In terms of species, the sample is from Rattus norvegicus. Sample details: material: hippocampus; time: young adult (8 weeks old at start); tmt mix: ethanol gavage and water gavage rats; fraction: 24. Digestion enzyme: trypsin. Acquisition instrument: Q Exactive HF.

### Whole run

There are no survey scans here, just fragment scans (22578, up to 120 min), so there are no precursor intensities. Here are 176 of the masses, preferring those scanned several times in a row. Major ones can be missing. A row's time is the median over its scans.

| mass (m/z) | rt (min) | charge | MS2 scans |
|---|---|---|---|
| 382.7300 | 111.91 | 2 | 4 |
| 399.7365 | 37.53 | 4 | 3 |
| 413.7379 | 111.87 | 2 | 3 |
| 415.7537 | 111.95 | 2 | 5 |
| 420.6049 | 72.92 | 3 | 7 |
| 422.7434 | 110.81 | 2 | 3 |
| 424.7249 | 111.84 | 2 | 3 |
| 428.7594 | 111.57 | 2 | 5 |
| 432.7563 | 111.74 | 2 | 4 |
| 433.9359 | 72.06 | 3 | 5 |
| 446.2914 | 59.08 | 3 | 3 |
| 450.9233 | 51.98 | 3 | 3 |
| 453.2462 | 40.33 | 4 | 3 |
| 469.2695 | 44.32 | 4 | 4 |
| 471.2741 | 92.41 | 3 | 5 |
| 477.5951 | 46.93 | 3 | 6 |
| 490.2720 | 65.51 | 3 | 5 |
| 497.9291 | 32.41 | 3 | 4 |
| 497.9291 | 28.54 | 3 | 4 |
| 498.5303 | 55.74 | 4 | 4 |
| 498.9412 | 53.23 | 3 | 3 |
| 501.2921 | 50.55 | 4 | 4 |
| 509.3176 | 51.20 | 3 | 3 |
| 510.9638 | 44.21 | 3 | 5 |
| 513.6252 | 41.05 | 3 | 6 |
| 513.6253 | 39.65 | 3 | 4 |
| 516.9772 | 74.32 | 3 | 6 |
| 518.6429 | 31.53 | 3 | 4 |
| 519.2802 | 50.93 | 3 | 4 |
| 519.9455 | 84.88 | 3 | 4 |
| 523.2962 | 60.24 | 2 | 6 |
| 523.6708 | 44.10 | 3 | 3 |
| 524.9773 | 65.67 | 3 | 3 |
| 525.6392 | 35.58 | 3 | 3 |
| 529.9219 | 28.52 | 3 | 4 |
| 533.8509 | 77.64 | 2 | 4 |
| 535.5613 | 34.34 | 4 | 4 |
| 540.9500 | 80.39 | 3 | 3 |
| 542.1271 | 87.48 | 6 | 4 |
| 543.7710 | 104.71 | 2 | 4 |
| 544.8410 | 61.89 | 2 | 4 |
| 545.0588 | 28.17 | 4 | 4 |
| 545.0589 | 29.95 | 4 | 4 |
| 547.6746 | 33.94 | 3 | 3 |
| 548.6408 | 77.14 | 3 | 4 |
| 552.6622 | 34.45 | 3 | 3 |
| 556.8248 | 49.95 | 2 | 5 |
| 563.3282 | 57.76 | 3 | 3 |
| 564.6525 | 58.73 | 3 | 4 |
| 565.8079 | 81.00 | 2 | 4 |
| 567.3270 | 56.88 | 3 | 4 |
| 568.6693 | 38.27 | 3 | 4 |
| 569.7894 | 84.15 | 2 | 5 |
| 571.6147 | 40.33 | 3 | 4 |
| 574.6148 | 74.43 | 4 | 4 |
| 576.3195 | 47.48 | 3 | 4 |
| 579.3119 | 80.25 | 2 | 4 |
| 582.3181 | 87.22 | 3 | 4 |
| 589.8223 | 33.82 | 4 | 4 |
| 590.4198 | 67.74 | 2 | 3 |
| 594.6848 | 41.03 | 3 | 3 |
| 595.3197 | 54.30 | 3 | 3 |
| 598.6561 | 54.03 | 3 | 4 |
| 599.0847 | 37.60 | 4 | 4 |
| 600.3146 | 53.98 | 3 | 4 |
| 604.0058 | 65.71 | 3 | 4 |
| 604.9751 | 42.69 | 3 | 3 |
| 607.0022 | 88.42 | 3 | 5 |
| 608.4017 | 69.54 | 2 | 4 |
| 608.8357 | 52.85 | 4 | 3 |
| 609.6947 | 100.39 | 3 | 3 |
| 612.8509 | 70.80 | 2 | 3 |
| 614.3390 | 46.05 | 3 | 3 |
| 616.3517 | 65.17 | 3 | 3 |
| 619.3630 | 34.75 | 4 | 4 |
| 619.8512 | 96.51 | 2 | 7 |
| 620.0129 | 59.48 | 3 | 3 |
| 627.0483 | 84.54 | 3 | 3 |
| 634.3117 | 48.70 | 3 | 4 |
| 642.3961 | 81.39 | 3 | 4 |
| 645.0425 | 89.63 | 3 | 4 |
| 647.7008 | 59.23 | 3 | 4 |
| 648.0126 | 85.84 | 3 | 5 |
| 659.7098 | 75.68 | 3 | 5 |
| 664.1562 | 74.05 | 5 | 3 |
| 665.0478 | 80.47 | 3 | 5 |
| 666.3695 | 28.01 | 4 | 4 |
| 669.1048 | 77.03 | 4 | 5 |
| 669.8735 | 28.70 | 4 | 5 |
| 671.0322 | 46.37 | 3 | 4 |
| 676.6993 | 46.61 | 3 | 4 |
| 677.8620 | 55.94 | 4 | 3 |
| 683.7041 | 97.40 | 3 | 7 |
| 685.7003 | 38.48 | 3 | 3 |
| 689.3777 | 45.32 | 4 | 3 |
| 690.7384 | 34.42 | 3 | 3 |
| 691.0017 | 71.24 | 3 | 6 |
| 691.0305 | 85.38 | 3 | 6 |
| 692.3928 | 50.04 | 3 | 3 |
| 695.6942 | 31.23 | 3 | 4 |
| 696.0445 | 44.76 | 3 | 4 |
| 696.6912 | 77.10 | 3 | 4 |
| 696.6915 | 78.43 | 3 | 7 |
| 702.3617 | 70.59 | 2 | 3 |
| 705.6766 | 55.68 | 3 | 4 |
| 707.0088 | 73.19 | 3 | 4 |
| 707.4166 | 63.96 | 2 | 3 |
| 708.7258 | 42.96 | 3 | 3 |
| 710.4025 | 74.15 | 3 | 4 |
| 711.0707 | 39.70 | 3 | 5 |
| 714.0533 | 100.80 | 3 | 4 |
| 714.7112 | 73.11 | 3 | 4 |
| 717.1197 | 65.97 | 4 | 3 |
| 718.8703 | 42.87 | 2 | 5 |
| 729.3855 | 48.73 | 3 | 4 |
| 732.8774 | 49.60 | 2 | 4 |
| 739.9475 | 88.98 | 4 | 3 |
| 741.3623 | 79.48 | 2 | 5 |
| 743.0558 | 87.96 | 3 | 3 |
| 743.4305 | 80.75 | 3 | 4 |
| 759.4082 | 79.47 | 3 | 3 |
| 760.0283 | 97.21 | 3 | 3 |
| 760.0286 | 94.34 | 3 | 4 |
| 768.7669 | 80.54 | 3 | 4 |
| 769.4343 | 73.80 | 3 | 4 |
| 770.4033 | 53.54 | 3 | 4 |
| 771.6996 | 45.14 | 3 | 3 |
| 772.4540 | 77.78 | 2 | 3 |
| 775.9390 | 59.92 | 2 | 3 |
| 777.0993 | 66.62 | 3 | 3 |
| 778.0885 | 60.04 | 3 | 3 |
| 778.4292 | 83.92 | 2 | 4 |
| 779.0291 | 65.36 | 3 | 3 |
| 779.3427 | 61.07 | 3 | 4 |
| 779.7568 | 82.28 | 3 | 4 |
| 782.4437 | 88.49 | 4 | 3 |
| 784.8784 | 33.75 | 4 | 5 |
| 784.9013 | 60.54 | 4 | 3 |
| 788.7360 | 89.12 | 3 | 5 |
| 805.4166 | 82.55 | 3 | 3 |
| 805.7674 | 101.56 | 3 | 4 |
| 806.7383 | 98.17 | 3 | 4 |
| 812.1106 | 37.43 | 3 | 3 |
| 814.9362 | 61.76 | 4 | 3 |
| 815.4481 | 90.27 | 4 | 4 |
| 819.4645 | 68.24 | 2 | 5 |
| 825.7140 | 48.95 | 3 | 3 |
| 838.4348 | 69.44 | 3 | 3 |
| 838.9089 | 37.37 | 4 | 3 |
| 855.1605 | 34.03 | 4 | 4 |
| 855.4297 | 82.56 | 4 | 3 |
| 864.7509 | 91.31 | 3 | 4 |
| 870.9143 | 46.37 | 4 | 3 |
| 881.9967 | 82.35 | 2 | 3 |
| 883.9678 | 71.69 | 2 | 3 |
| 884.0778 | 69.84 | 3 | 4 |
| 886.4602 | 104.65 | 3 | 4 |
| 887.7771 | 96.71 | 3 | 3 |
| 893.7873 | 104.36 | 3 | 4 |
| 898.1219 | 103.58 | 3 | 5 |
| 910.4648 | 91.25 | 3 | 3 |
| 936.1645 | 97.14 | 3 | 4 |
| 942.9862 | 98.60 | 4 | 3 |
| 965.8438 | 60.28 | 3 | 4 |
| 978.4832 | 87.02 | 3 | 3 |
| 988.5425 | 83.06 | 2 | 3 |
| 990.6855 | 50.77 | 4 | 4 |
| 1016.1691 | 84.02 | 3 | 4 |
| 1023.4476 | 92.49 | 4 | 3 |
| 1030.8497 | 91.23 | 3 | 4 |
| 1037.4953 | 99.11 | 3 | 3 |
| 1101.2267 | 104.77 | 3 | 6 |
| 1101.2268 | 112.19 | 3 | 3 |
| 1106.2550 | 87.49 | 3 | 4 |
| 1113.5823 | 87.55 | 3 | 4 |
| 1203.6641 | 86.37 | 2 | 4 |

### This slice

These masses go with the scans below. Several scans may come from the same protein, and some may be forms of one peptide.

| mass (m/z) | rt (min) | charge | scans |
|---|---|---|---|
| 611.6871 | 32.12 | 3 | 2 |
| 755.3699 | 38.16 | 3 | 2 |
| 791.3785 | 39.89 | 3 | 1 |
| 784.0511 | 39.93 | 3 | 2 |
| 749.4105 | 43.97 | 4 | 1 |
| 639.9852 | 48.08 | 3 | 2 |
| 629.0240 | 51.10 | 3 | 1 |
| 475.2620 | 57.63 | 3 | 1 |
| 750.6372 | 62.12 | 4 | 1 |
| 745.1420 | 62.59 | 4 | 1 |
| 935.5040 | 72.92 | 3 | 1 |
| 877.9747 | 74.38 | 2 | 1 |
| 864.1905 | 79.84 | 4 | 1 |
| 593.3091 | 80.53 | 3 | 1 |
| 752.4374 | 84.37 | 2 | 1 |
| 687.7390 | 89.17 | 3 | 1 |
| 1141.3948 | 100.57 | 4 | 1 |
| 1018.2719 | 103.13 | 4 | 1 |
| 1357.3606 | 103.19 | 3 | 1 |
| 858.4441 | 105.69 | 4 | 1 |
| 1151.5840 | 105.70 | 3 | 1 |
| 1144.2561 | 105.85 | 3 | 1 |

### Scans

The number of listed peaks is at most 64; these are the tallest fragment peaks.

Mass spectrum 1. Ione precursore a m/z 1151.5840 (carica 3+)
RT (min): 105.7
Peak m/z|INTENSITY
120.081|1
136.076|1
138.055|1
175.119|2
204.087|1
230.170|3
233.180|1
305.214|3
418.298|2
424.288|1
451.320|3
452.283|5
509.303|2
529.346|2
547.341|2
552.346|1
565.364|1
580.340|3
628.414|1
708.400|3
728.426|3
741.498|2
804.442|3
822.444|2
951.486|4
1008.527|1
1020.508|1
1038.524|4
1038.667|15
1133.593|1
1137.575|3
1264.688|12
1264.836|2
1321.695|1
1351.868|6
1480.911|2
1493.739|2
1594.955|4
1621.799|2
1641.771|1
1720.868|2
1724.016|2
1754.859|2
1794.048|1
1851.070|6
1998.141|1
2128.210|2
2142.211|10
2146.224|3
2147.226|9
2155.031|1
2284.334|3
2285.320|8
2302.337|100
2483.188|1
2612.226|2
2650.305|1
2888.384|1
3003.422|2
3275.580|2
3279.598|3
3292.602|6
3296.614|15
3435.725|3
Hits: {"[TMTpro]-LEQEFGEYFTAIVQGDSLEEIYNK[TMTpro] with a sodium ion in place of a proton (+21.982 Da) (unlocalised)": "low"}
Protein: Disks large homolog 3 (Dlg3, Q62936), if the peptide is right
Labelled peaks: {"451.320": "y1", "565.364": "y2", "728.426": "y3", "1493.739": "y10", "1621.799": "y11", "1720.868": "y12", "418.298": "b1", "547.341": "b2", "804.442": "b4", "1008.527": "b6", "1137.575": "b7", "2483.188": "b19", "2612.226": "b20", "2888.384": "b22", "120.081": "immonium F", "136.076": "immonium Y", "305.214": "cleaved tag"}

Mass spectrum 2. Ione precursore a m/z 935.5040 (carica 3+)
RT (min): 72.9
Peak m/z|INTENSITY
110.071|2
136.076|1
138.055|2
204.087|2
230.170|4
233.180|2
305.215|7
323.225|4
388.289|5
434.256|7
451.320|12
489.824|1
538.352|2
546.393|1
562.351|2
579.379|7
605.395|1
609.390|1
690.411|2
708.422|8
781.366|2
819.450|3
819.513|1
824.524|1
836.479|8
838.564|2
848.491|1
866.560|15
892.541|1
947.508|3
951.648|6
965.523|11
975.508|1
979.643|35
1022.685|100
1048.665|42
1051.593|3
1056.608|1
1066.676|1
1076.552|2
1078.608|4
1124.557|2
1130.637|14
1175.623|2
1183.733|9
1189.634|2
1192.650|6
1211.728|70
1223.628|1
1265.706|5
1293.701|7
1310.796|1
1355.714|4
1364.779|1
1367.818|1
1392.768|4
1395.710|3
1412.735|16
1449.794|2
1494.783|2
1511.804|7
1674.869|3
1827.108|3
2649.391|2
Hits: {"[TMTpro]-EK[TMTpro]LC[Trioxidation]YVGYNIEQEQK[TMTpro]": "high"}
Protein: Actin-related protein 2 (Actr2, Q5M7U6)
Labelled peaks: {"451.320": "y1", "579.379": "y2", "708.422": "y3", "836.479": "y4", "965.523": "y5", "1078.608": "y6", "1192.650": "y7", "1355.714": "y8", "1412.735": "y9", "1511.804": "y10", "1674.869": "y11", "434.256": "b1", "866.560": "b2", "979.643": "b3", "1130.637": "b4", "1293.701": "b5", "1392.768": "b6", "1449.794": "b7", "562.351": "y2-NH3", "690.411": "y3-H2O", "819.450": "y4-NH3", "947.508": "y5-H2O", "1175.623": "y7-NH3", "1395.710": "y9-NH3", "1494.783": "y10-NH3", "838.564": "a2", "951.648": "a3", "1265.706": "a5", "1364.779": "a6", "546.393": "K[TMTpro]L internal", "136.076": "immonium Y", "305.215": "cleaved tag"}

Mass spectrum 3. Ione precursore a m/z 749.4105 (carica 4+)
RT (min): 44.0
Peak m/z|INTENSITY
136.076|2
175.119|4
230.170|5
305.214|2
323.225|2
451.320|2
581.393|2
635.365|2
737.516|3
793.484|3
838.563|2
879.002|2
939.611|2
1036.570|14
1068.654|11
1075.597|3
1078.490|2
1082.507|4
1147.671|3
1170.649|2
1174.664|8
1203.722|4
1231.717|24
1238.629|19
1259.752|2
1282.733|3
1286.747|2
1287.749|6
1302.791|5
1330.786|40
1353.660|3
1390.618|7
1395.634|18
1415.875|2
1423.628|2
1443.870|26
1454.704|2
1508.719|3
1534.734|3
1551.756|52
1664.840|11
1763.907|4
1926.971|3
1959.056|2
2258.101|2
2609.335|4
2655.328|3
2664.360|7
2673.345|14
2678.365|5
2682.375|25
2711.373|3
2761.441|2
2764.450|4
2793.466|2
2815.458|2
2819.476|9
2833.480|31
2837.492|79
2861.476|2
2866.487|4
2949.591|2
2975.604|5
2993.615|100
Hits: {"[TMTpro]-K[TMTpro]TTEYVIPTDSDNEK[TMTpro]GER": "very high"}
Protein: Phosphatidylinositol-3,4,5-trisphosphate-dependent Rac exchange factor 2 (Prex2, A0ABK0L6V7)
Labelled peaks: {"175.119": "y1", "793.484": "y4", "1036.570": "y6", "1238.629": "y8", "1353.660": "y9", "1454.704": "y10", "1551.756": "y11", "1664.840": "y12", "1763.907": "y13", "1926.971": "y14", "2258.101": "y17", "737.516": "b1", "838.563": "b2", "939.611": "b3", "1068.654": "b4", "1231.717": "b5", "1330.786": "b6", "1443.870": "b7", "879.002": "b10++", "1959.056": "b12", "1534.734": "y11-NH3", "1203.722": "a5", "1302.791": "a6", "1415.875": "a7", "136.076": "immonium Y", "305.214": "cleaved tag"}

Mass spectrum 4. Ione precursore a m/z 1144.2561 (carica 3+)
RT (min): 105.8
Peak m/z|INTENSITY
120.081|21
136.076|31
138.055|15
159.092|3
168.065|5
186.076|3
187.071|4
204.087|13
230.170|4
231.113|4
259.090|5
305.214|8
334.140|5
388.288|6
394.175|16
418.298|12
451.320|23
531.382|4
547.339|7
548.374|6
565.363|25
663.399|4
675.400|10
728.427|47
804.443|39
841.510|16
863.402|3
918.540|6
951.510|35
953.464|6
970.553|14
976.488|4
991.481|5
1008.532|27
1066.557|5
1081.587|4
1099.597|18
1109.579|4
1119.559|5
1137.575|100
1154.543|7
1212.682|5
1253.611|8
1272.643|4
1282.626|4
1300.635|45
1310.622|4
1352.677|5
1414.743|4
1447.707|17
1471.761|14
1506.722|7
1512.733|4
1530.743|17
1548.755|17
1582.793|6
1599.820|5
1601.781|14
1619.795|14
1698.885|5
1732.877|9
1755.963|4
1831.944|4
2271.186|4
Hits: {"[TMTpro]-LEQEFGEYFTAIVQGDSLEEIYNK[TMTpro]": "very high"}
Protein: Disks large homolog 3 (Dlg3, Q62936)
Labelled peaks: {"451.320": "y1", "565.363": "y2", "728.427": "y3", "841.510": "y4", "970.553": "y5", "1099.597": "y6", "1212.682": "y7", "1414.743": "y9", "1471.761": "y10", "1599.820": "y11", "1698.885": "y12", "418.298": "b1", "547.339": "b2", "675.400": "b3", "804.443": "b4", "951.510": "b5", "1008.532": "b6", "1137.575": "b7", "1300.635": "b8", "1447.707": "b9", "1548.755": "b10", "1619.795": "b11", "1732.877": "b12", "1831.944": "b13", "1081.587": "y6-H2O", "1582.793": "y11-NH3", "1119.559": "b7-H2O", "1282.626": "b8-H2O", "1530.743": "b10-H2O", "1601.781": "b11-H2O", "1109.579": "a7", "1272.643": "a8", "187.071": "GE internal", "334.140": "EFG internal", "120.081": "immonium F", "136.076": "immonium Y", "305.214": "cleaved tag"}

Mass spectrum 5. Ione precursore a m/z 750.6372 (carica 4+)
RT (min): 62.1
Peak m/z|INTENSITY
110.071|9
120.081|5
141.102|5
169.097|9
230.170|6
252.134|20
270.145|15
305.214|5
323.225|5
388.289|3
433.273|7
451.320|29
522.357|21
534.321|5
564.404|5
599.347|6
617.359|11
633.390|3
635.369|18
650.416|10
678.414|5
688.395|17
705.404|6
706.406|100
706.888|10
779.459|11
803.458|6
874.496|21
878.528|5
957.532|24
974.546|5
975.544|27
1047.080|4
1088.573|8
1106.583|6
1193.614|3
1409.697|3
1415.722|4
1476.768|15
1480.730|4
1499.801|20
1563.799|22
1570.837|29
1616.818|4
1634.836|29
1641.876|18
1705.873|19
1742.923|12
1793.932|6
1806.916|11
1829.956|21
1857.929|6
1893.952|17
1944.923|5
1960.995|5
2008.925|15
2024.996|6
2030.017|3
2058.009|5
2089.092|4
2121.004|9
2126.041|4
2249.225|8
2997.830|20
Hits: no reliable match

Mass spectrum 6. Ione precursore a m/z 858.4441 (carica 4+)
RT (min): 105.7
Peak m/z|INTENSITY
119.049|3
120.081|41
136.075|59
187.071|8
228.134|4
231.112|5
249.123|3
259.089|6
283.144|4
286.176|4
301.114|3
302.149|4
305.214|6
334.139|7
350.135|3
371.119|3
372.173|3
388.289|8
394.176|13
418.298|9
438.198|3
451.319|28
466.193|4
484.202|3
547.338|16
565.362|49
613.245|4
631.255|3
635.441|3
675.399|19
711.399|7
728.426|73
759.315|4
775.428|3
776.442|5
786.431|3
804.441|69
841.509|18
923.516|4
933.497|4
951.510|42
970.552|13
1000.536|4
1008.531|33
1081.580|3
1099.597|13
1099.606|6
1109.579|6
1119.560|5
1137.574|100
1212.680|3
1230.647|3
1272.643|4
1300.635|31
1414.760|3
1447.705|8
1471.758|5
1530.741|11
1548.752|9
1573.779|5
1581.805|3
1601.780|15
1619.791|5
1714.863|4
Same neutral mass as scan 4, at another charge and at about the same time. Shared peaks include scan 4's y1, y2, y3, y4, y5, y6, y7 and y10.
Hits: {"[TMTpro]-LEQEFGEYFTAIVQGDSLEEIYNK[TMTpro]": "very high"}
Protein: Disks large homolog 3 (Dlg3, Q62936)
Labelled peaks: {"451.319": "y1", "565.362": "y2", "728.426": "y3", "841.509": "y4", "970.552": "y5", "1099.597": "y6", "1212.680": "y7", "1471.758": "y10", "418.298": "b1", "547.338": "b2", "675.399": "b3", "804.441": "b4", "951.510": "b5", "1008.531": "b6", "1137.574": "b7", "1300.635": "b8", "1447.705": "b9", "1548.752": "b10", "1619.791": "b11", "711.399": "y3-NH3", "1081.580": "y6-H2O", "1581.805": "y11-H2O", "786.431": "b4-H2O", "933.497": "b5-H2O", "1119.560": "b7-H2O", "1530.741": "b10-H2O", "1601.780": "b11-H2O", "1714.863": "b12-H2O", "776.442": "a4", "923.516": "a5", "1109.579": "a7", "1272.643": "a8", "187.071": "GE internal", "228.134": "VQ internal", "231.112": "FT-H2O internal", "249.123": "FT internal", "286.176": "TAI internal", "301.114": "QGD internal", "334.139": "EFG internal", "350.135": "GEY internal", "372.173": "LEE internal", "120.081": "immonium F", "136.075": "immonium Y", "305.214": "cleaved tag"}

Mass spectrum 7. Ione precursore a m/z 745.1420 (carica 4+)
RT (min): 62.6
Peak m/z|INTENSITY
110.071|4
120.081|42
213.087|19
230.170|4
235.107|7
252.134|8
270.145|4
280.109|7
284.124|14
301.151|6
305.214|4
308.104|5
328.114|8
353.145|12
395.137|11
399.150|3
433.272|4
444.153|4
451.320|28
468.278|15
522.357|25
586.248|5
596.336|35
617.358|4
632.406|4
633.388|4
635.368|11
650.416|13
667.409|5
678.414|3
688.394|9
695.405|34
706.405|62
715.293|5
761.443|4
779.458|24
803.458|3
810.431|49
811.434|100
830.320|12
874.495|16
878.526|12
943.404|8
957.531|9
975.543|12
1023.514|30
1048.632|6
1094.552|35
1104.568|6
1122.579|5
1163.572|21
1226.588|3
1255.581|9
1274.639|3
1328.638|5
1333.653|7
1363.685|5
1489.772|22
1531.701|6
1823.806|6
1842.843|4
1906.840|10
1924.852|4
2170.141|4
Hits: {"[TMTpro]-QTTAPATM[Oxidation]STAASGTTMGLVEQAK[TMTpro]": "very high"}
Protein: Calcium/calmodulin-dependent protein kinase type II subunit beta (Camk2b, P08413)
Labelled peaks: {"451.320": "y1", "522.357": "y2", "650.416": "y3", "779.458": "y4", "878.526": "y5", "1048.632": "y7", "433.272": "b1", "635.368": "b3", "706.405": "b4", "803.458": "b5", "874.495": "b6", "975.543": "b7", "1122.579": "b8", "632.406": "y3-H2O", "633.388": "y3-NH3", "761.443": "y4-H2O", "1163.572": "y21-NH3++", "617.358": "b3-H2O", "688.394": "b4-H2O", "957.531": "b7-H2O", "1104.568": "b8-H2O", "1363.685": "b11-H2O", "678.414": "a4", "252.134": "TAP-H2O internal", "270.145": "TAP internal", "305.214": "cleaved tag"}
Probably mixed in: [TMTpro]-M[Oxidation]EDEEQLAHQYETIIDEC[Carbamidomethyl]GHGR [z=4] - y5 586.248, y6 715.293, y7 830.320, y8 943.404, b10 1531.701, b12 1823.806, b13 1924.852

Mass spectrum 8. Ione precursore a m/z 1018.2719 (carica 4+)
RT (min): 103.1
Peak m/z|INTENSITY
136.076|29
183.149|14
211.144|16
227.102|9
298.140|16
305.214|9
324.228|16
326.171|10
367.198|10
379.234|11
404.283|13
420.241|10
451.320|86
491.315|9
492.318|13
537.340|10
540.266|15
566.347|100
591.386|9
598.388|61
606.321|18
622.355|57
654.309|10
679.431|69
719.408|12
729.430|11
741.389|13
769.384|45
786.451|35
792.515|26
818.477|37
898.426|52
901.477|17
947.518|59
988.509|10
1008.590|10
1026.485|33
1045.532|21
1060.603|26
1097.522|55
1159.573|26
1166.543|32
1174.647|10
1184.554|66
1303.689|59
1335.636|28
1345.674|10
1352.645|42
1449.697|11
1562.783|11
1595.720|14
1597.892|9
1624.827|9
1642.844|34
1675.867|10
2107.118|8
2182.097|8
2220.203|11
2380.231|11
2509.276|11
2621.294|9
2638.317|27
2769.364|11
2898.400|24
Hits: {"[TMTpro]-DWYEQASPAPLLVNPEALEPSLSVNGSDGMFK[TMTpro]": "very high"}
Protein: Disks large homolog 3 (Dlg3, Q62936)
Labelled peaks: {"451.320": "y1", "598.388": "y2", "729.430": "y3", "786.451": "y4", "901.477": "y5", "988.509": "y6", "1045.532": "y7", "1159.573": "y8", "1345.674": "y10", "1642.844": "y13", "2182.097": "y18", "420.241": "b1", "606.321": "b2", "769.384": "b3", "898.426": "b4", "1026.485": "b5", "1097.522": "b6", "1184.554": "b7", "1352.645": "b9", "1449.697": "b10", "1562.783": "b11", "1675.867": "b12", "1624.827": "y13-H2O", "1166.543": "b7-H2O", "741.389": "a3", "183.149": "PL-CO internal", "211.144": "PL internal", "227.102": "PE internal", "298.140": "PEA internal", "324.228": "PLL internal", "379.234": "PAPL internal", "492.318": "PAPLL internal", "537.340": "PLLVN internal", "540.266": "PEALE internal", "591.386": "PAPLLV internal", "136.076": "immonium Y", "305.214": "cleaved tag"}

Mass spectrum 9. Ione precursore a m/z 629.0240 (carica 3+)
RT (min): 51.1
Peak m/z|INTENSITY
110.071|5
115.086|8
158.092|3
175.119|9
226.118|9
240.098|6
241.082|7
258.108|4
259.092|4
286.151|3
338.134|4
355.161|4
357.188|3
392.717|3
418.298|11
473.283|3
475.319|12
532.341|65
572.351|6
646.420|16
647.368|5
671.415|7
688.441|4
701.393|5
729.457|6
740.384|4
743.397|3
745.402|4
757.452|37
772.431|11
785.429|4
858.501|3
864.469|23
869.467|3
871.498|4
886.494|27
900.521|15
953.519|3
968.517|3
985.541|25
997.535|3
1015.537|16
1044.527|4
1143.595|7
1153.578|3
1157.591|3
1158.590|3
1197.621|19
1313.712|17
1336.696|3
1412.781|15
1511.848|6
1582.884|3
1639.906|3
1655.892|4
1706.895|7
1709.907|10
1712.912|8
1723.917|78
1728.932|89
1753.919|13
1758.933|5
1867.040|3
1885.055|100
Hits: {"[TMTpro]-AGVRPDNVAEVVAGAR": "very high"}
Protein: Kelch repeat and BTB domain containing 11 (Kbtbd11, D4A5J1)
Labelled peaks: {"175.119": "y1", "473.283": "y5", "572.351": "y6", "701.393": "y7", "772.431": "y8", "871.498": "y9", "985.541": "y10", "1197.621": "y12", "532.341": "b3", "688.441": "b4", "900.521": "b6", "1313.712": "b10", "1412.781": "b11", "1511.848": "b12", "1582.884": "b13", "1639.906": "b14", "158.092": "y1-NH3", "286.151": "y3-NH3", "357.188": "y4-NH3", "968.517": "y10-NH3", "1336.696": "y13-NH3", "671.415": "b4-NH3", "997.535": "b7-NH3", "1885.055": "parent"}

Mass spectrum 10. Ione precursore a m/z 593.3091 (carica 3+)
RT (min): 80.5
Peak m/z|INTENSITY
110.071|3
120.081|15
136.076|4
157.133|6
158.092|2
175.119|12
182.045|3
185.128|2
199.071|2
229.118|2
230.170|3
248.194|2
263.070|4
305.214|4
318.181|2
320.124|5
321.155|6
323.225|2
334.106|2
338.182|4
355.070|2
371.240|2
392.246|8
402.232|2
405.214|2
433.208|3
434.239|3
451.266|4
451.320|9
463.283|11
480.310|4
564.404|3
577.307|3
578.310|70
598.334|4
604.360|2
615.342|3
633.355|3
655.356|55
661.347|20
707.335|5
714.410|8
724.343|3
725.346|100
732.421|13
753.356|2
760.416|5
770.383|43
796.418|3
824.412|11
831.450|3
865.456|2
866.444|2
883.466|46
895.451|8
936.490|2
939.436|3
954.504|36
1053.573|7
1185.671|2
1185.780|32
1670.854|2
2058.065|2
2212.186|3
Hits: {"[TMTpro]-SADM[Oxidation]VALDGFLYR": "very high"}
Protein: Kelch repeat and BTB domain containing 11 (Kbtbd11, D4A5J1)
Labelled peaks: {"175.119": "y1", "338.182": "y2", "451.266": "y3", "598.334": "y4", "655.356": "y5", "770.383": "y6", "883.466": "y7", "954.504": "y8", "1053.573": "y9", "392.246": "b1", "463.283": "b2", "578.310": "b3", "725.346": "b4", "824.412": "b5", "895.451": "b6", "158.092": "y1-NH3", "321.155": "y2-NH3", "434.239": "y3-NH3", "753.356": "y6-NH3", "865.456": "y7-H2O", "866.444": "y7-NH3", "936.490": "y8-H2O", "661.347": "b4-CH4SO", "707.335": "b4-H2O", "760.416": "b5-CH4SO", "831.450": "b6-CH4SO", "796.418": "a5", "157.133": "AL-CO internal", "185.128": "AL internal", "229.118": "LD internal", "263.070": "DM[Oxidation] internal", "318.181": "GFL internal", "320.124": "DGF internal", "334.106": "ADM[Oxidation] internal", "433.208": "LDGF internal", "120.081": "immonium F", "136.076": "immonium Y", "305.214": "cleaved tag"}

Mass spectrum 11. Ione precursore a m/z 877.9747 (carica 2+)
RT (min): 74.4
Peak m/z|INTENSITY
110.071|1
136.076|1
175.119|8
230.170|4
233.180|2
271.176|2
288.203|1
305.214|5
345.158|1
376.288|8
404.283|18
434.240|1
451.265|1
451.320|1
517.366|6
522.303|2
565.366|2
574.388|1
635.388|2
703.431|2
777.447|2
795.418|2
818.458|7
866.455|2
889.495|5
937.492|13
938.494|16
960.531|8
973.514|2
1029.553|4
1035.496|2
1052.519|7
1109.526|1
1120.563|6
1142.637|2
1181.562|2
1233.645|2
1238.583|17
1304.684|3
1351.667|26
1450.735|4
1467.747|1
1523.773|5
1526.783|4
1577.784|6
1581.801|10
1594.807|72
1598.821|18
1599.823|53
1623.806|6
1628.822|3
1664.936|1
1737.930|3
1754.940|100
Hits: {"[TMTpro]-VIGEDAAC[Carbamidomethyl]IAYIR": "very high"}
Protein: Calcium/calmodulin-dependent protein kinase type II subunit beta (Camk2b, P08413) (or a close relative)
Labelled peaks: {"175.119": "y1", "288.203": "y2", "451.265": "y3", "522.303": "y4", "635.388": "y5", "795.418": "y6", "866.455": "y7", "937.492": "y8", "1052.519": "y9", "1181.562": "y10", "1238.583": "y11", "1351.667": "y12", "404.283": "b1", "517.366": "b2", "574.388": "b3", "703.431": "b4", "818.458": "b5", "889.495": "b6", "960.531": "b7", "1120.563": "b8", "1233.645": "b9", "1304.684": "b10", "1467.747": "b11", "271.176": "y2-NH3", "434.240": "y3-NH3", "1035.496": "y9-NH3", "376.288": "a1", "1754.940": "parent", "345.158": "AC[Carbamidomethyl]I internal", "136.076": "immonium Y", "305.214": "cleaved tag"}

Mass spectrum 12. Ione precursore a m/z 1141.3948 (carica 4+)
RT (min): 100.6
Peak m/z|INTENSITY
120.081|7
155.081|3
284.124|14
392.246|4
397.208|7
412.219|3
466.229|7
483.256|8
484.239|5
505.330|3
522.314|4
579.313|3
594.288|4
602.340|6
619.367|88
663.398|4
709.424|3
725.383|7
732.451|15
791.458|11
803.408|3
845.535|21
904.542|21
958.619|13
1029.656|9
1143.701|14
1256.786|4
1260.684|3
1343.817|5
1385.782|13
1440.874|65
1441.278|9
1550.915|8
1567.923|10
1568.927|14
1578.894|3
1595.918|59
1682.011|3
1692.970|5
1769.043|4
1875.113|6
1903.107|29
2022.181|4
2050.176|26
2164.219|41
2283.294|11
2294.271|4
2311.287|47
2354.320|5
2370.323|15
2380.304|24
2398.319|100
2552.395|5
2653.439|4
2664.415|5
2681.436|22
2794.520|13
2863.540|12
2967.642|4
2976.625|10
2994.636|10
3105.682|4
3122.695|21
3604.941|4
Hits: {"[TMTpro]-SLGTQLPNNRPLPPLFNFSPGELSIQPSLNAILIPPHLR": "very high"}
Protein: Glycogen synthase kinase-3 alpha (Gsk3a, P18265)
Labelled peaks: {"522.314": "y4", "619.367": "y5", "732.451": "y6", "845.535": "y7", "958.619": "y8", "1029.656": "y9", "1143.701": "y10", "1256.786": "y11", "1343.817": "y12", "1440.874": "y13", "1568.927": "y14", "1682.011": "y15", "1769.043": "y16", "2967.642": "y27", "392.246": "b1", "505.330": "b2", "663.398": "b4", "791.458": "b5", "904.542": "b6", "1385.782": "b10", "1595.918": "b12", "1692.970": "b13", "1903.107": "b15", "2050.176": "b16", "2164.219": "b17", "2311.287": "b18", "2398.319": "b19", "2552.395": "b21", "2681.436": "b22", "2794.520": "b23", "1441.278": "b24++", "2994.636": "b25", "3122.695": "b26", "3604.941": "b31", "602.340": "y5-NH3", "1550.915": "y14-H2O", "1578.894": "b12-NH3", "2294.271": "b18-NH3", "2380.304": "b19-H2O", "2664.415": "b22-NH3", "2863.540": "b24-H2O", "2976.625": "b25-H2O", "3105.682": "b26-NH3", "1567.923": "a12", "1875.113": "a15", "2022.181": "a16", "2283.294": "a18", "2370.323": "a19", "2653.439": "a22", "155.081": "PG internal", "284.124": "PGE internal", "397.208": "PGEL internal", "412.219": "PSLN internal", "483.256": "PSLNA internal", "484.239": "PGELS internal", "120.081": "immonium F"}

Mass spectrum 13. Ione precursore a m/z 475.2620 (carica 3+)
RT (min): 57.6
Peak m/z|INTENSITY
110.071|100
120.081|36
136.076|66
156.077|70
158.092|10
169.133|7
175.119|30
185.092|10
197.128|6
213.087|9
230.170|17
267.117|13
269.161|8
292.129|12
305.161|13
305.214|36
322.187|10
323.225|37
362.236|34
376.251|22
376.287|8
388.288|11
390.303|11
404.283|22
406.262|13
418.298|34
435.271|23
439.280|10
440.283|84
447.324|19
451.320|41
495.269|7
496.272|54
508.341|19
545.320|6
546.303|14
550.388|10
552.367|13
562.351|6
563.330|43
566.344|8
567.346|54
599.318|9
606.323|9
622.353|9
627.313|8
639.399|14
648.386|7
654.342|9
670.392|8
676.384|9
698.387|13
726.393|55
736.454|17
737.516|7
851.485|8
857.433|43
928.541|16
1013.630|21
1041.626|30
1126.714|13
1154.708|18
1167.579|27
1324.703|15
Hits: {"[TMTpro]-VYMYQLFR": "very high"}
Protein: Glycogen synthase kinase-3 alpha (Gsk3a, P18265)
Labelled peaks: {"175.119": "y1", "322.187": "y2", "435.271": "y3", "563.330": "y4", "726.393": "y5", "857.433": "y6", "404.283": "b1", "567.346": "b2", "698.387": "b3", "158.092": "y1-NH3", "305.161": "y2-NH3", "545.320": "y4-H2O", "546.303": "y4-NH3", "376.287": "a1", "670.392": "a3", "120.081": "immonium F", "136.076": "immonium Y", "305.214": "cleaved tag"}

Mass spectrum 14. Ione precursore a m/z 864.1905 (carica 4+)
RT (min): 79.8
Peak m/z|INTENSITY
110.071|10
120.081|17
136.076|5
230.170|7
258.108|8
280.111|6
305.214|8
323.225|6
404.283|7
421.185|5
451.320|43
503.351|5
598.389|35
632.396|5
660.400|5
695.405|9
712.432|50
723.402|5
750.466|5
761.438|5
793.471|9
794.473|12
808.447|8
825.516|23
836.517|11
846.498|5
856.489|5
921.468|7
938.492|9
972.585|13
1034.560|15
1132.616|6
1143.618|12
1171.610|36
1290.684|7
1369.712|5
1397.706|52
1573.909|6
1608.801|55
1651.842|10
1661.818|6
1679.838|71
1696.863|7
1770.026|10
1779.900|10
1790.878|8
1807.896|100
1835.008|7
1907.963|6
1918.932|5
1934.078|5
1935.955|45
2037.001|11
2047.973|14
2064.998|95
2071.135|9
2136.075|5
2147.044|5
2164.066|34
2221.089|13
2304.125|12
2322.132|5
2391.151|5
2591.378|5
Hits: {"[TMTpro]-VVEEC[Carbamidomethyl]LHPEPNAQQEVGTC[Carbamidomethyl]FLNFK[TMTpro]": "very high"}
Protein: Phosphatidylinositol-3,4,5-trisphosphate-dependent Rac exchange factor 2 (Prex2, A0ABK0L6V7)
Labelled peaks: {"451.320": "y1", "598.389": "y2", "712.432": "y3", "825.516": "y4", "972.585": "y5", "1132.616": "y6", "1290.684": "y8", "404.283": "b1", "503.351": "b2", "632.396": "b3", "761.438": "b4", "921.468": "b5", "1034.560": "b6", "1171.610": "b7", "1397.706": "b9", "1608.801": "b11", "1679.838": "b12", "1807.896": "b13", "1935.955": "b14", "2064.998": "b15", "2164.066": "b16", "2221.089": "b17", "2322.132": "b18", "695.405": "y3-NH3", "1661.818": "b12-H2O", "1790.878": "b13-NH3", "1918.932": "b14-NH3", "2047.973": "b15-NH3", "2147.044": "b16-NH3", "2304.125": "b18-H2O", "1143.618": "a7", "1369.712": "a9", "1651.842": "a12", "1779.900": "a13", "1907.963": "a14", "2037.001": "a15", "2136.075": "a16", "258.108": "QE internal", "110.071": "immonium H", "120.081": "immonium F", "305.214": "cleaved tag"}

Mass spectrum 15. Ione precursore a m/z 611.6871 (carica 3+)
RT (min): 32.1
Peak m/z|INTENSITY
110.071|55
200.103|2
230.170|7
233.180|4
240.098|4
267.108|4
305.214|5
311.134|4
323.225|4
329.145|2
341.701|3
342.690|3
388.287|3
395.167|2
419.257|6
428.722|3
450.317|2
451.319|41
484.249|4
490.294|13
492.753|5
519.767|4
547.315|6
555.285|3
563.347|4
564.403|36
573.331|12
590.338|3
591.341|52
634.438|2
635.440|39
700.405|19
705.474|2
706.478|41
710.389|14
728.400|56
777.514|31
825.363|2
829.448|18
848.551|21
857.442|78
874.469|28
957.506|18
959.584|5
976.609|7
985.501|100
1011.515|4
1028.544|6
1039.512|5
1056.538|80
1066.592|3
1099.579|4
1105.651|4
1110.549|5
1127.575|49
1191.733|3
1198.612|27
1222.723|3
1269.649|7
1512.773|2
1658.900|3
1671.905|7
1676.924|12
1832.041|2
Hits: {"[TMTpro]-NATHEQAAAALK[TMTpro]": "very high"}
Protein: Disks large homolog 3 (Dlg3, Q62936)
Labelled peaks: {"451.319": "y1", "564.403": "y2", "635.440": "y3", "706.478": "y4", "777.514": "y5", "848.551": "y6", "976.609": "y7", "1105.651": "y8", "419.257": "b1", "490.294": "b2", "591.341": "b3", "728.400": "b4", "857.442": "b5", "985.501": "b6", "1056.538": "b7", "1127.575": "b8", "1198.612": "b9", "1269.649": "b10", "959.584": "y7-NH3", "573.331": "b3-H2O", "710.389": "b4-H2O", "484.249": "b6-H2O++", "1039.512": "b7-NH3", "519.767": "b7-H2O++", "1110.549": "b8-NH3", "555.285": "b8-H2O++", "563.347": "a3", "700.405": "a4", "829.448": "a5", "957.506": "a6", "1028.544": "a7", "1099.579": "a8", "200.103": "QA internal", "267.108": "HE internal", "311.134": "EQA-H2O internal", "329.145": "EQA internal", "395.167": "HEQ internal", "110.071": "immonium H", "305.214": "cleaved tag"}

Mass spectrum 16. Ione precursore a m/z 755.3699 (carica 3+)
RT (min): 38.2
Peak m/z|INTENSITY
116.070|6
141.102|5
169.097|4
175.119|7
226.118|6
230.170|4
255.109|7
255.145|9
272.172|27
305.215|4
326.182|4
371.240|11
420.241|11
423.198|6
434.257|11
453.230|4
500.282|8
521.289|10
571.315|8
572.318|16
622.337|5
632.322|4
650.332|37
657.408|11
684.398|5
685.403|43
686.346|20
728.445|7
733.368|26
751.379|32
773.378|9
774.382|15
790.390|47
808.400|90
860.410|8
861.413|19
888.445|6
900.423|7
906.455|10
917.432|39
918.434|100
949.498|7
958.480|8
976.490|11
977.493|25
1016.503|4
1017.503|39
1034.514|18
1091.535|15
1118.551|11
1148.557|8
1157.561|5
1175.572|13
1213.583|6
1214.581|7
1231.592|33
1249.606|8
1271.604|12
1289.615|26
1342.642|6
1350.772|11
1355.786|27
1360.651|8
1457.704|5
Hits: {"[TMTpro]-DTETGPAGGGTVGSSGEEVPR": "very high"}
Protein: MTSS I-BAR domain containing 2 (Mtss2, D4A3S6)
Labelled peaks: {"175.119": "y1", "272.172": "y2", "371.240": "y3", "500.282": "y4", "686.346": "y6", "773.378": "y7", "860.410": "y8", "917.432": "y9", "1016.503": "y10", "1231.592": "y13", "420.241": "b1", "521.289": "b2", "650.332": "b3", "751.379": "b4", "808.400": "b5", "976.490": "b7", "255.145": "y2-NH3", "1213.583": "y13-H2O", "632.322": "b3-H2O", "733.368": "b4-H2O", "790.390": "b5-H2O", "958.480": "b7-H2O", "622.337": "a3", "141.102": "PA-CO internal", "169.097": "PA internal", "226.118": "GPA internal", "305.215": "cleaved tag", "1214.581": "y13-H2O iso1"}

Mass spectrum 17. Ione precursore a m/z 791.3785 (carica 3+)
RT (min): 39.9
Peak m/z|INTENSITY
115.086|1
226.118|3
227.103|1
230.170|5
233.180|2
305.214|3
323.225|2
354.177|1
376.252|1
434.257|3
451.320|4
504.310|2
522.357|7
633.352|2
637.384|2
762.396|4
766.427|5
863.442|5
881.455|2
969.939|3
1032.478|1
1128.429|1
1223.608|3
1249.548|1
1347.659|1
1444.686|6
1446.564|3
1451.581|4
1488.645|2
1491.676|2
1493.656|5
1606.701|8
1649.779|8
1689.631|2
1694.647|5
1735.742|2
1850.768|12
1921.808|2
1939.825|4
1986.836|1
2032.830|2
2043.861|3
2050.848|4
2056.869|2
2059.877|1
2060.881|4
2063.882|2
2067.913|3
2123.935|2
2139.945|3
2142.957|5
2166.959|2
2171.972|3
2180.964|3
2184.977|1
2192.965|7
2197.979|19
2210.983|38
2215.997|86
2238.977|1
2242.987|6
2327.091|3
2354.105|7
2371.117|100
Hits: {"[TMTpro]-ESSDSTNTTIEDEDAK[TMTpro] and a sodium ion in place of a proton (+21.982 Da), position not fixed by the fragments": "high"}
Protein: Calcium/calmodulin-dependent protein kinase type II subunit beta (Camk2b, P08413)
Labelled peaks: {"451.320": "y1", "522.357": "y2", "637.384": "y3", "766.427": "y4", "881.455": "y5", "1032.478": "y6", "1347.659": "y9", "1649.779": "y12", "969.939": "y15++", "434.257": "b1", "1491.676": "b11", "1606.701": "b12", "1735.742": "b13", "1850.768": "b14", "1921.808": "b15", "863.442": "y5-H2O", "1444.686": "y10-NH3", "305.214": "cleaved tag"}

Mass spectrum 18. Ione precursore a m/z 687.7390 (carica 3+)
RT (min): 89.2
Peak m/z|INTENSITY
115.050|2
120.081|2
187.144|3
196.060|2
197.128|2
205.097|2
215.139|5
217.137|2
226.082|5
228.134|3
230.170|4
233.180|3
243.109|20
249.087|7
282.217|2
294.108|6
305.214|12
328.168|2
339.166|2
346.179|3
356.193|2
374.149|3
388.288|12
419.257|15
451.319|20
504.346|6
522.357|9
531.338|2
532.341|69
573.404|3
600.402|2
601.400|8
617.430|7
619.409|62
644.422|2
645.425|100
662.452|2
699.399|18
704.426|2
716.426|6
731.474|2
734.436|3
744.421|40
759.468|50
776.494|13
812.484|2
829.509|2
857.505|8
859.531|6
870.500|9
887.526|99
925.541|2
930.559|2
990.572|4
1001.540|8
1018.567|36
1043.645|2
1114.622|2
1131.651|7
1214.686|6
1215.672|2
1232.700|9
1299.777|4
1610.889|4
Hits: {"[TMTpro]-NLINQMLTIN[Ammonia-loss]PAK[TMTpro]": "moderate"}
Protein: Calcium/calmodulin-dependent protein kinase type II subunit beta (Camk2b, P08413) (or a close relative), if the peptide is right
Labelled peaks: {"451.319": "y1", "522.357": "y2", "619.409": "y3", "716.426": "y4", "829.509": "y5", "930.559": "y6", "1043.645": "y7", "419.257": "b1", "532.341": "b2", "645.425": "b3", "759.468": "b4", "887.526": "b5", "1018.567": "b6", "1131.651": "b7", "1232.700": "b8", "1610.889": "b12", "601.400": "y3-H2O", "699.399": "y4-NH3", "812.484": "y5-NH3", "870.500": "b5-NH3", "1001.540": "b6-NH3", "1114.622": "b7-NH3", "1214.686": "b8-H2O", "1215.672": "b8-NH3", "504.346": "a2", "617.430": "a3", "731.474": "a4", "859.531": "a5", "990.572": "a6", "187.144": "LT-CO internal", "197.128": "LT-H2O internal", "215.139": "LT internal", "228.134": "IN internal", "243.109": "NQ internal", "328.168": "MLT-H2O internal", "346.179": "MLT internal", "356.193": "INQ internal", "374.149": "NQM internal", "305.214": "cleaved tag"}

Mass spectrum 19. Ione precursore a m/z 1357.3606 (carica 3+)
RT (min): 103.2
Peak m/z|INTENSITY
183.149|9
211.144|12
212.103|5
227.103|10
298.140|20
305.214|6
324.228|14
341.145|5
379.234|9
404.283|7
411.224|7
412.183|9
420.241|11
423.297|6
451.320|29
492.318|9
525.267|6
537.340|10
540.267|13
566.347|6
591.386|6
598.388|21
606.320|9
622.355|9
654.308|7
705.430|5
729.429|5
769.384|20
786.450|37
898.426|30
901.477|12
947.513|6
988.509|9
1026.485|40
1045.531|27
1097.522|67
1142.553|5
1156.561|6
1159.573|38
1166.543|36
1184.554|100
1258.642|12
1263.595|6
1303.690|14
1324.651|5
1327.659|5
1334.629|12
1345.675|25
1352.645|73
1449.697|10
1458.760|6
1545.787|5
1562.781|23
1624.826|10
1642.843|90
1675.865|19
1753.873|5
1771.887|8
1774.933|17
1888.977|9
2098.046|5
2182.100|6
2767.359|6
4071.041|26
The same neutral mass as scan 8, at another charge and at about the same time. The peaks in common include scan 8's y4, y5, y6, y7, y8, y10, y13 and y18.
Hits: {"[TMTpro]-DWYEQASPAPLLVNPEALEPSLSVNGSDGMFK[TMTpro]": "very high"}
Protein: Disks large homolog 3 (Dlg3, Q62936)
Labelled peaks: {"451.320": "y1", "598.388": "y2", "729.429": "y3", "786.450": "y4", "901.477": "y5", "988.509": "y6", "1045.531": "y7", "1159.573": "y8", "1258.642": "y9", "1345.675": "y10", "1458.760": "y11", "1545.787": "y12", "1642.843": "y13", "1771.887": "y14", "2182.100": "y18", "420.241": "b1", "606.320": "b2", "769.384": "b3", "898.426": "b4", "1026.485": "b5", "1097.522": "b6", "1184.554": "b7", "1352.645": "b9", "1449.697": "b10", "1562.781": "b11", "1675.865": "b12", "1774.933": "b13", "1888.977": "b14", "1142.553": "y8-NH3", "1327.659": "y10-H2O", "1624.826": "y13-H2O", "1753.873": "y14-H2O", "1166.543": "b7-H2O", "1263.595": "b8-H2O", "1334.629": "b9-H2O", "2098.046": "b16-NH3", "1156.561": "a7", "1324.651": "a9", "183.149": "PL-CO internal", "211.144": "PL internal", "212.103": "NP internal", "227.103": "PE internal", "298.140": "PEA internal", "324.228": "PLL internal", "341.145": "NPE internal", "379.234": "PAPL internal", "411.224": "PEAL internal", "412.183": "NPEA internal", "423.297": "PLLV internal", "492.318": "PAPLL internal", "537.340": "PLLVN internal", "540.267": "PEALE internal", "591.386": "PAPLLV internal", "305.214": "cleaved tag"}

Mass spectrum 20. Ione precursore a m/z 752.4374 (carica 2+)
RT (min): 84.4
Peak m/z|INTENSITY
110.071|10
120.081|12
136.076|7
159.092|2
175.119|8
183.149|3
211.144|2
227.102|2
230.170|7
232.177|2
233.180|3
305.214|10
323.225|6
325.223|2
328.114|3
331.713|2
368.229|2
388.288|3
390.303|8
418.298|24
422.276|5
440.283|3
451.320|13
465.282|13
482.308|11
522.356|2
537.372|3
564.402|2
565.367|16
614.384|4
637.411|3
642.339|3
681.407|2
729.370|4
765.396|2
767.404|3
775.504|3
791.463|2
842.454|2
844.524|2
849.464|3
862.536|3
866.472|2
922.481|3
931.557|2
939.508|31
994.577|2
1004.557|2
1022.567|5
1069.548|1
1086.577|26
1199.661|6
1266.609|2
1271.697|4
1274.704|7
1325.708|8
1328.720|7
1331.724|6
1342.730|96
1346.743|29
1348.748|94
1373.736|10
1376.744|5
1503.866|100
Hits: {"[TMTpro]-LFPLSC[Carbamidomethyl]PPLR": "very high"}
Protein: Galactose-3-O-sulfotransferase 3 (Gal3st3, F7F952)
Labelled peaks: {"175.119": "y1", "482.308": "y4", "642.339": "y5", "729.370": "y6", "842.454": "y7", "939.508": "y8", "1086.577": "y9", "418.298": "b1", "565.367": "b2", "775.504": "b4", "862.536": "b5", "1022.567": "b6", "368.229": "y3-NH3", "465.282": "y4-NH3", "922.481": "y8-NH3", "1069.548": "y9-NH3", "844.524": "b5-H2O", "1004.557": "b6-H2O", "390.303": "a1", "537.372": "a2", "994.577": "a6", "1503.866": "parent", "120.081": "immonium F", "305.214": "cleaved tag"}

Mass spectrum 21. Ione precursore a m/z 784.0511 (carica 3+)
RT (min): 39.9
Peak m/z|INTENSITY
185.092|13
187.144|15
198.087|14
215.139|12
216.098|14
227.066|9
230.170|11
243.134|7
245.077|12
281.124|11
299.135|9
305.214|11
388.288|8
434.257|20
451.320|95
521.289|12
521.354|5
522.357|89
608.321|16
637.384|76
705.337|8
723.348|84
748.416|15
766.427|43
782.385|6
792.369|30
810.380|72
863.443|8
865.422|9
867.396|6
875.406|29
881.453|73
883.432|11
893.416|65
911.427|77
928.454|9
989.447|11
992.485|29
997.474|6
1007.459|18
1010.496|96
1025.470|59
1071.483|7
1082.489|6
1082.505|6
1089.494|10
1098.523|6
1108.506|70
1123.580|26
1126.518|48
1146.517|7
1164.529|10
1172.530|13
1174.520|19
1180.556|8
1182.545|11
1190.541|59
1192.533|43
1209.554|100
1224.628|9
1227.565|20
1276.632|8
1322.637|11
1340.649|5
Compared with scan 17, this peptide measures about 21.98 Da lighter. Recurring here: scan 17's b1, y1, y2, y3, y4 and y5. Shifted by that mass: that scan's y6 to 1010.496.
Hits: {"[TMTpro]-ESSDSTNTTIEDEDAK[TMTpro]": "very high"}
Protein: Calcium/calmodulin-dependent protein kinase type II subunit beta (Camk2b, P08413)
Labelled peaks: {"451.320": "y1", "522.357": "y2", "637.384": "y3", "766.427": "y4", "881.453": "y5", "1010.496": "y6", "1123.580": "y7", "1224.628": "y8", "434.257": "b1", "521.289": "b2", "608.321": "b3", "723.348": "b4", "810.380": "b5", "911.427": "b6", "1025.470": "b7", "1126.518": "b8", "1227.565": "b9", "1340.649": "b10", "748.416": "y4-H2O", "863.443": "y5-H2O", "992.485": "y6-H2O", "705.337": "b4-H2O", "792.369": "b5-H2O", "893.416": "b6-H2O", "1007.459": "b7-H2O", "1108.506": "b8-H2O", "1209.554": "b9-H2O", "1322.637": "b10-H2O", "782.385": "a5", "883.432": "a6", "997.474": "a7", "1098.523": "a8", "187.144": "TI-CO internal", "198.087": "TN-H2O internal", "215.139": "TI internal", "216.098": "TN internal", "227.066": "ED-H2O internal", "243.134": "IE internal", "245.077": "ED internal", "305.214": "cleaved tag"}

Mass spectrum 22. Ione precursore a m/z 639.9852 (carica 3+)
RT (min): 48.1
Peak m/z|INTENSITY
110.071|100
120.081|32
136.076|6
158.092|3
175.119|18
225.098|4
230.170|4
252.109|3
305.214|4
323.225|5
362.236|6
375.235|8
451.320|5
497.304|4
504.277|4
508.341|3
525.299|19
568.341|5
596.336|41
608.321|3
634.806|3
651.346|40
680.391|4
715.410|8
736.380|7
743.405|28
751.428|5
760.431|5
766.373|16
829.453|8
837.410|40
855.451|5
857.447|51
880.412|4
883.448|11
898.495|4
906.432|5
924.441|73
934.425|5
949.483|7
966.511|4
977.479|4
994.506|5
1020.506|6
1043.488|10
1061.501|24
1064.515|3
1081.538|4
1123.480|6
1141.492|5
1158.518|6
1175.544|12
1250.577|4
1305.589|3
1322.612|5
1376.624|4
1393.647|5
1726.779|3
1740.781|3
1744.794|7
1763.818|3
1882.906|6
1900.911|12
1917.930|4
Hits: {"[TMTpro]-GYAFNHSADFETVR": "very high"}
Protein: Actin-related protein 2 (Actr2, Q5M7U6)
Labelled peaks: {"175.119": "y1", "375.235": "y3", "504.277": "y4", "651.346": "y5", "766.373": "y6", "837.410": "y7", "924.441": "y8", "1061.501": "y9", "1175.544": "y10", "1322.612": "y11", "1393.647": "y12", "362.236": "b1", "525.299": "b2", "596.336": "b3", "743.405": "b4", "857.447": "b5", "994.506": "b6", "1081.538": "b7", "158.092": "y1-NH3", "906.432": "y8-H2O", "1043.488": "y9-H2O", "1158.518": "y10-NH3", "1305.589": "y11-NH3", "1376.624": "y12-NH3", "977.479": "b6-NH3", "1064.515": "b7-NH3", "1250.577": "b9-NH3", "497.304": "a2", "568.341": "a3", "715.410": "a4", "829.453": "a5", "966.511": "a6", "1917.930": "parent", "225.098": "HS internal", "252.109": "NH internal", "110.071": "immonium H", "120.081": "immonium F", "136.076": "immonium Y", "305.214": "cleaved tag"}

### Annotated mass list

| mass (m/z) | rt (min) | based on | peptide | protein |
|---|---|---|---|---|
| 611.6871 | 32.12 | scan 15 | [TMTpro]-NATHEQAAAALK[TMTpro] | Dlg3 |
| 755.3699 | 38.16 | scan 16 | [TMTpro]-DTETGPAGGGTVGSSGEEVPR | Mtss2 |
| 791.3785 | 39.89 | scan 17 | [TMTpro]-ESSDSTNTTIEDEDAK[TMTpro] with a sodium ion in place of a proton (+21.982 Da) (unlocalised) | Camk2b |
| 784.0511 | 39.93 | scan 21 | [TMTpro]-ESSDSTNTTIEDEDAK[TMTpro] | Camk2b |
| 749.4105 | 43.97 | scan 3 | [TMTpro]-K[TMTpro]TTEYVIPTDSDNEK[TMTpro]GER | Prex2 |
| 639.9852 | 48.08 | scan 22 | [TMTpro]-GYAFNHSADFETVR | Actr2 |
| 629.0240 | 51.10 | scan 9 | [TMTpro]-AGVRPDNVAEVVAGAR | Kbtbd11 |
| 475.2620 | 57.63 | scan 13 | [TMTpro]-VYMYQLFR | Gsk3a |
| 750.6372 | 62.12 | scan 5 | not assigned | - |
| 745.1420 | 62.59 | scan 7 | [TMTpro]-QTTAPATM[Oxidation]STAASGTTMGLVEQAK[TMTpro] | Camk2b |
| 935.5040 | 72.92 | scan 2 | [TMTpro]-EK[TMTpro]LC[Trioxidation]YVGYNIEQEQK[TMTpro] | Actr2 |
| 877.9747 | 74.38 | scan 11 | [TMTpro]-VIGEDAAC[Carbamidomethyl]IAYIR | Camk2b (or a close relative) |
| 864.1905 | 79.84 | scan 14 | [TMTpro]-VVEEC[Carbamidomethyl]LHPEPNAQQEVGTC[Carbamidomethyl]FLNFK[TMTpro] | Prex2 |
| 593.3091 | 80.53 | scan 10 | [TMTpro]-SADM[Oxidation]VALDGFLYR | Kbtbd11 |
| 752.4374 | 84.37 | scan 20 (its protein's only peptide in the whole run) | [TMTpro]-LFPLSC[Carbamidomethyl]PPLR | Gal3st3 (rests on one peptide) |
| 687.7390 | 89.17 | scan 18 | [TMTpro]-NLINQMLTIN[Ammonia-loss]PAK[TMTpro] (uncertain) | Camk2b (or a close relative), if the peptide is right |
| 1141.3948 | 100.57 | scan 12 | [TMTpro]-SLGTQLPNNRPLPPLFNFSPGELSIQPSLNAILIPPHLR | Gsk3a |
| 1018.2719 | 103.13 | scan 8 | [TMTpro]-DWYEQASPAPLLVNPEALEPSLSVNGSDGMFK[TMTpro] | Dlg3 |
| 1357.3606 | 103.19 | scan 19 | [TMTpro]-DWYEQASPAPLLVNPEALEPSLSVNGSDGMFK[TMTpro] | Dlg3 |
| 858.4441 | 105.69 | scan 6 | [TMTpro]-LEQEFGEYFTAIVQGDSLEEIYNK[TMTpro] | Dlg3 |
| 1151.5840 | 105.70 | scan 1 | [TMTpro]-LEQEFGEYFTAIVQGDSLEEIYNK[TMTpro] with a sodium ion in place of a proton (+21.982 Da); the site is not settled (only a guess) | Dlg3, if the peptide is right |
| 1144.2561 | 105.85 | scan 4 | [TMTpro]-LEQEFGEYFTAIVQGDSLEEIYNK[TMTpro] | Dlg3 |

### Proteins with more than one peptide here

- Scans 2 and 22: 2 peptides of Actin-related protein 2 (Actr2, Q5M7U6). These scans cover residues 201-214 and 218-232 of its 394 residues.
- Scans 3 and 14: 2 peptides of Phosphatidylinositol-3,4,5-trisphosphate-dependent Rac exchange factor 2 (Prex2, A0ABK0L6V7). These scans cover residues 82-105 and 1055-1072 of its 1598 residues.
- Scans 4, 6, 8, 15 and 19: 3 peptides of Disks large homolog 3 (Dlg3, Q62936). These scans cover residues 115-146, 460-471 and 805-828 of its 849 residues. Scan 1 may belong here too.
- Scans 7, 11, 17 and 21: 3 peptides of Calcium/calmodulin-dependent protein kinase type II subunit beta (Camk2b, P08413). These scans cover residues 319-342, 393-408 and 485-497 of its 542 residues. 1 of the peptides could also come from a close relative. Scan 18 may belong here too.
- Scans 9 and 10: 2 peptides of Kelch repeat and BTB domain containing 11 (Kbtbd11, D4A5J1). These scans cover residues 203-218 and 498-510 of its 633 residues.
- Scans 12 and 13: 2 peptides of Glycogen synthase kinase-3 alpha (Gsk3a, P18265). These scans cover residues 223-230 and 408-446 of its 483 residues.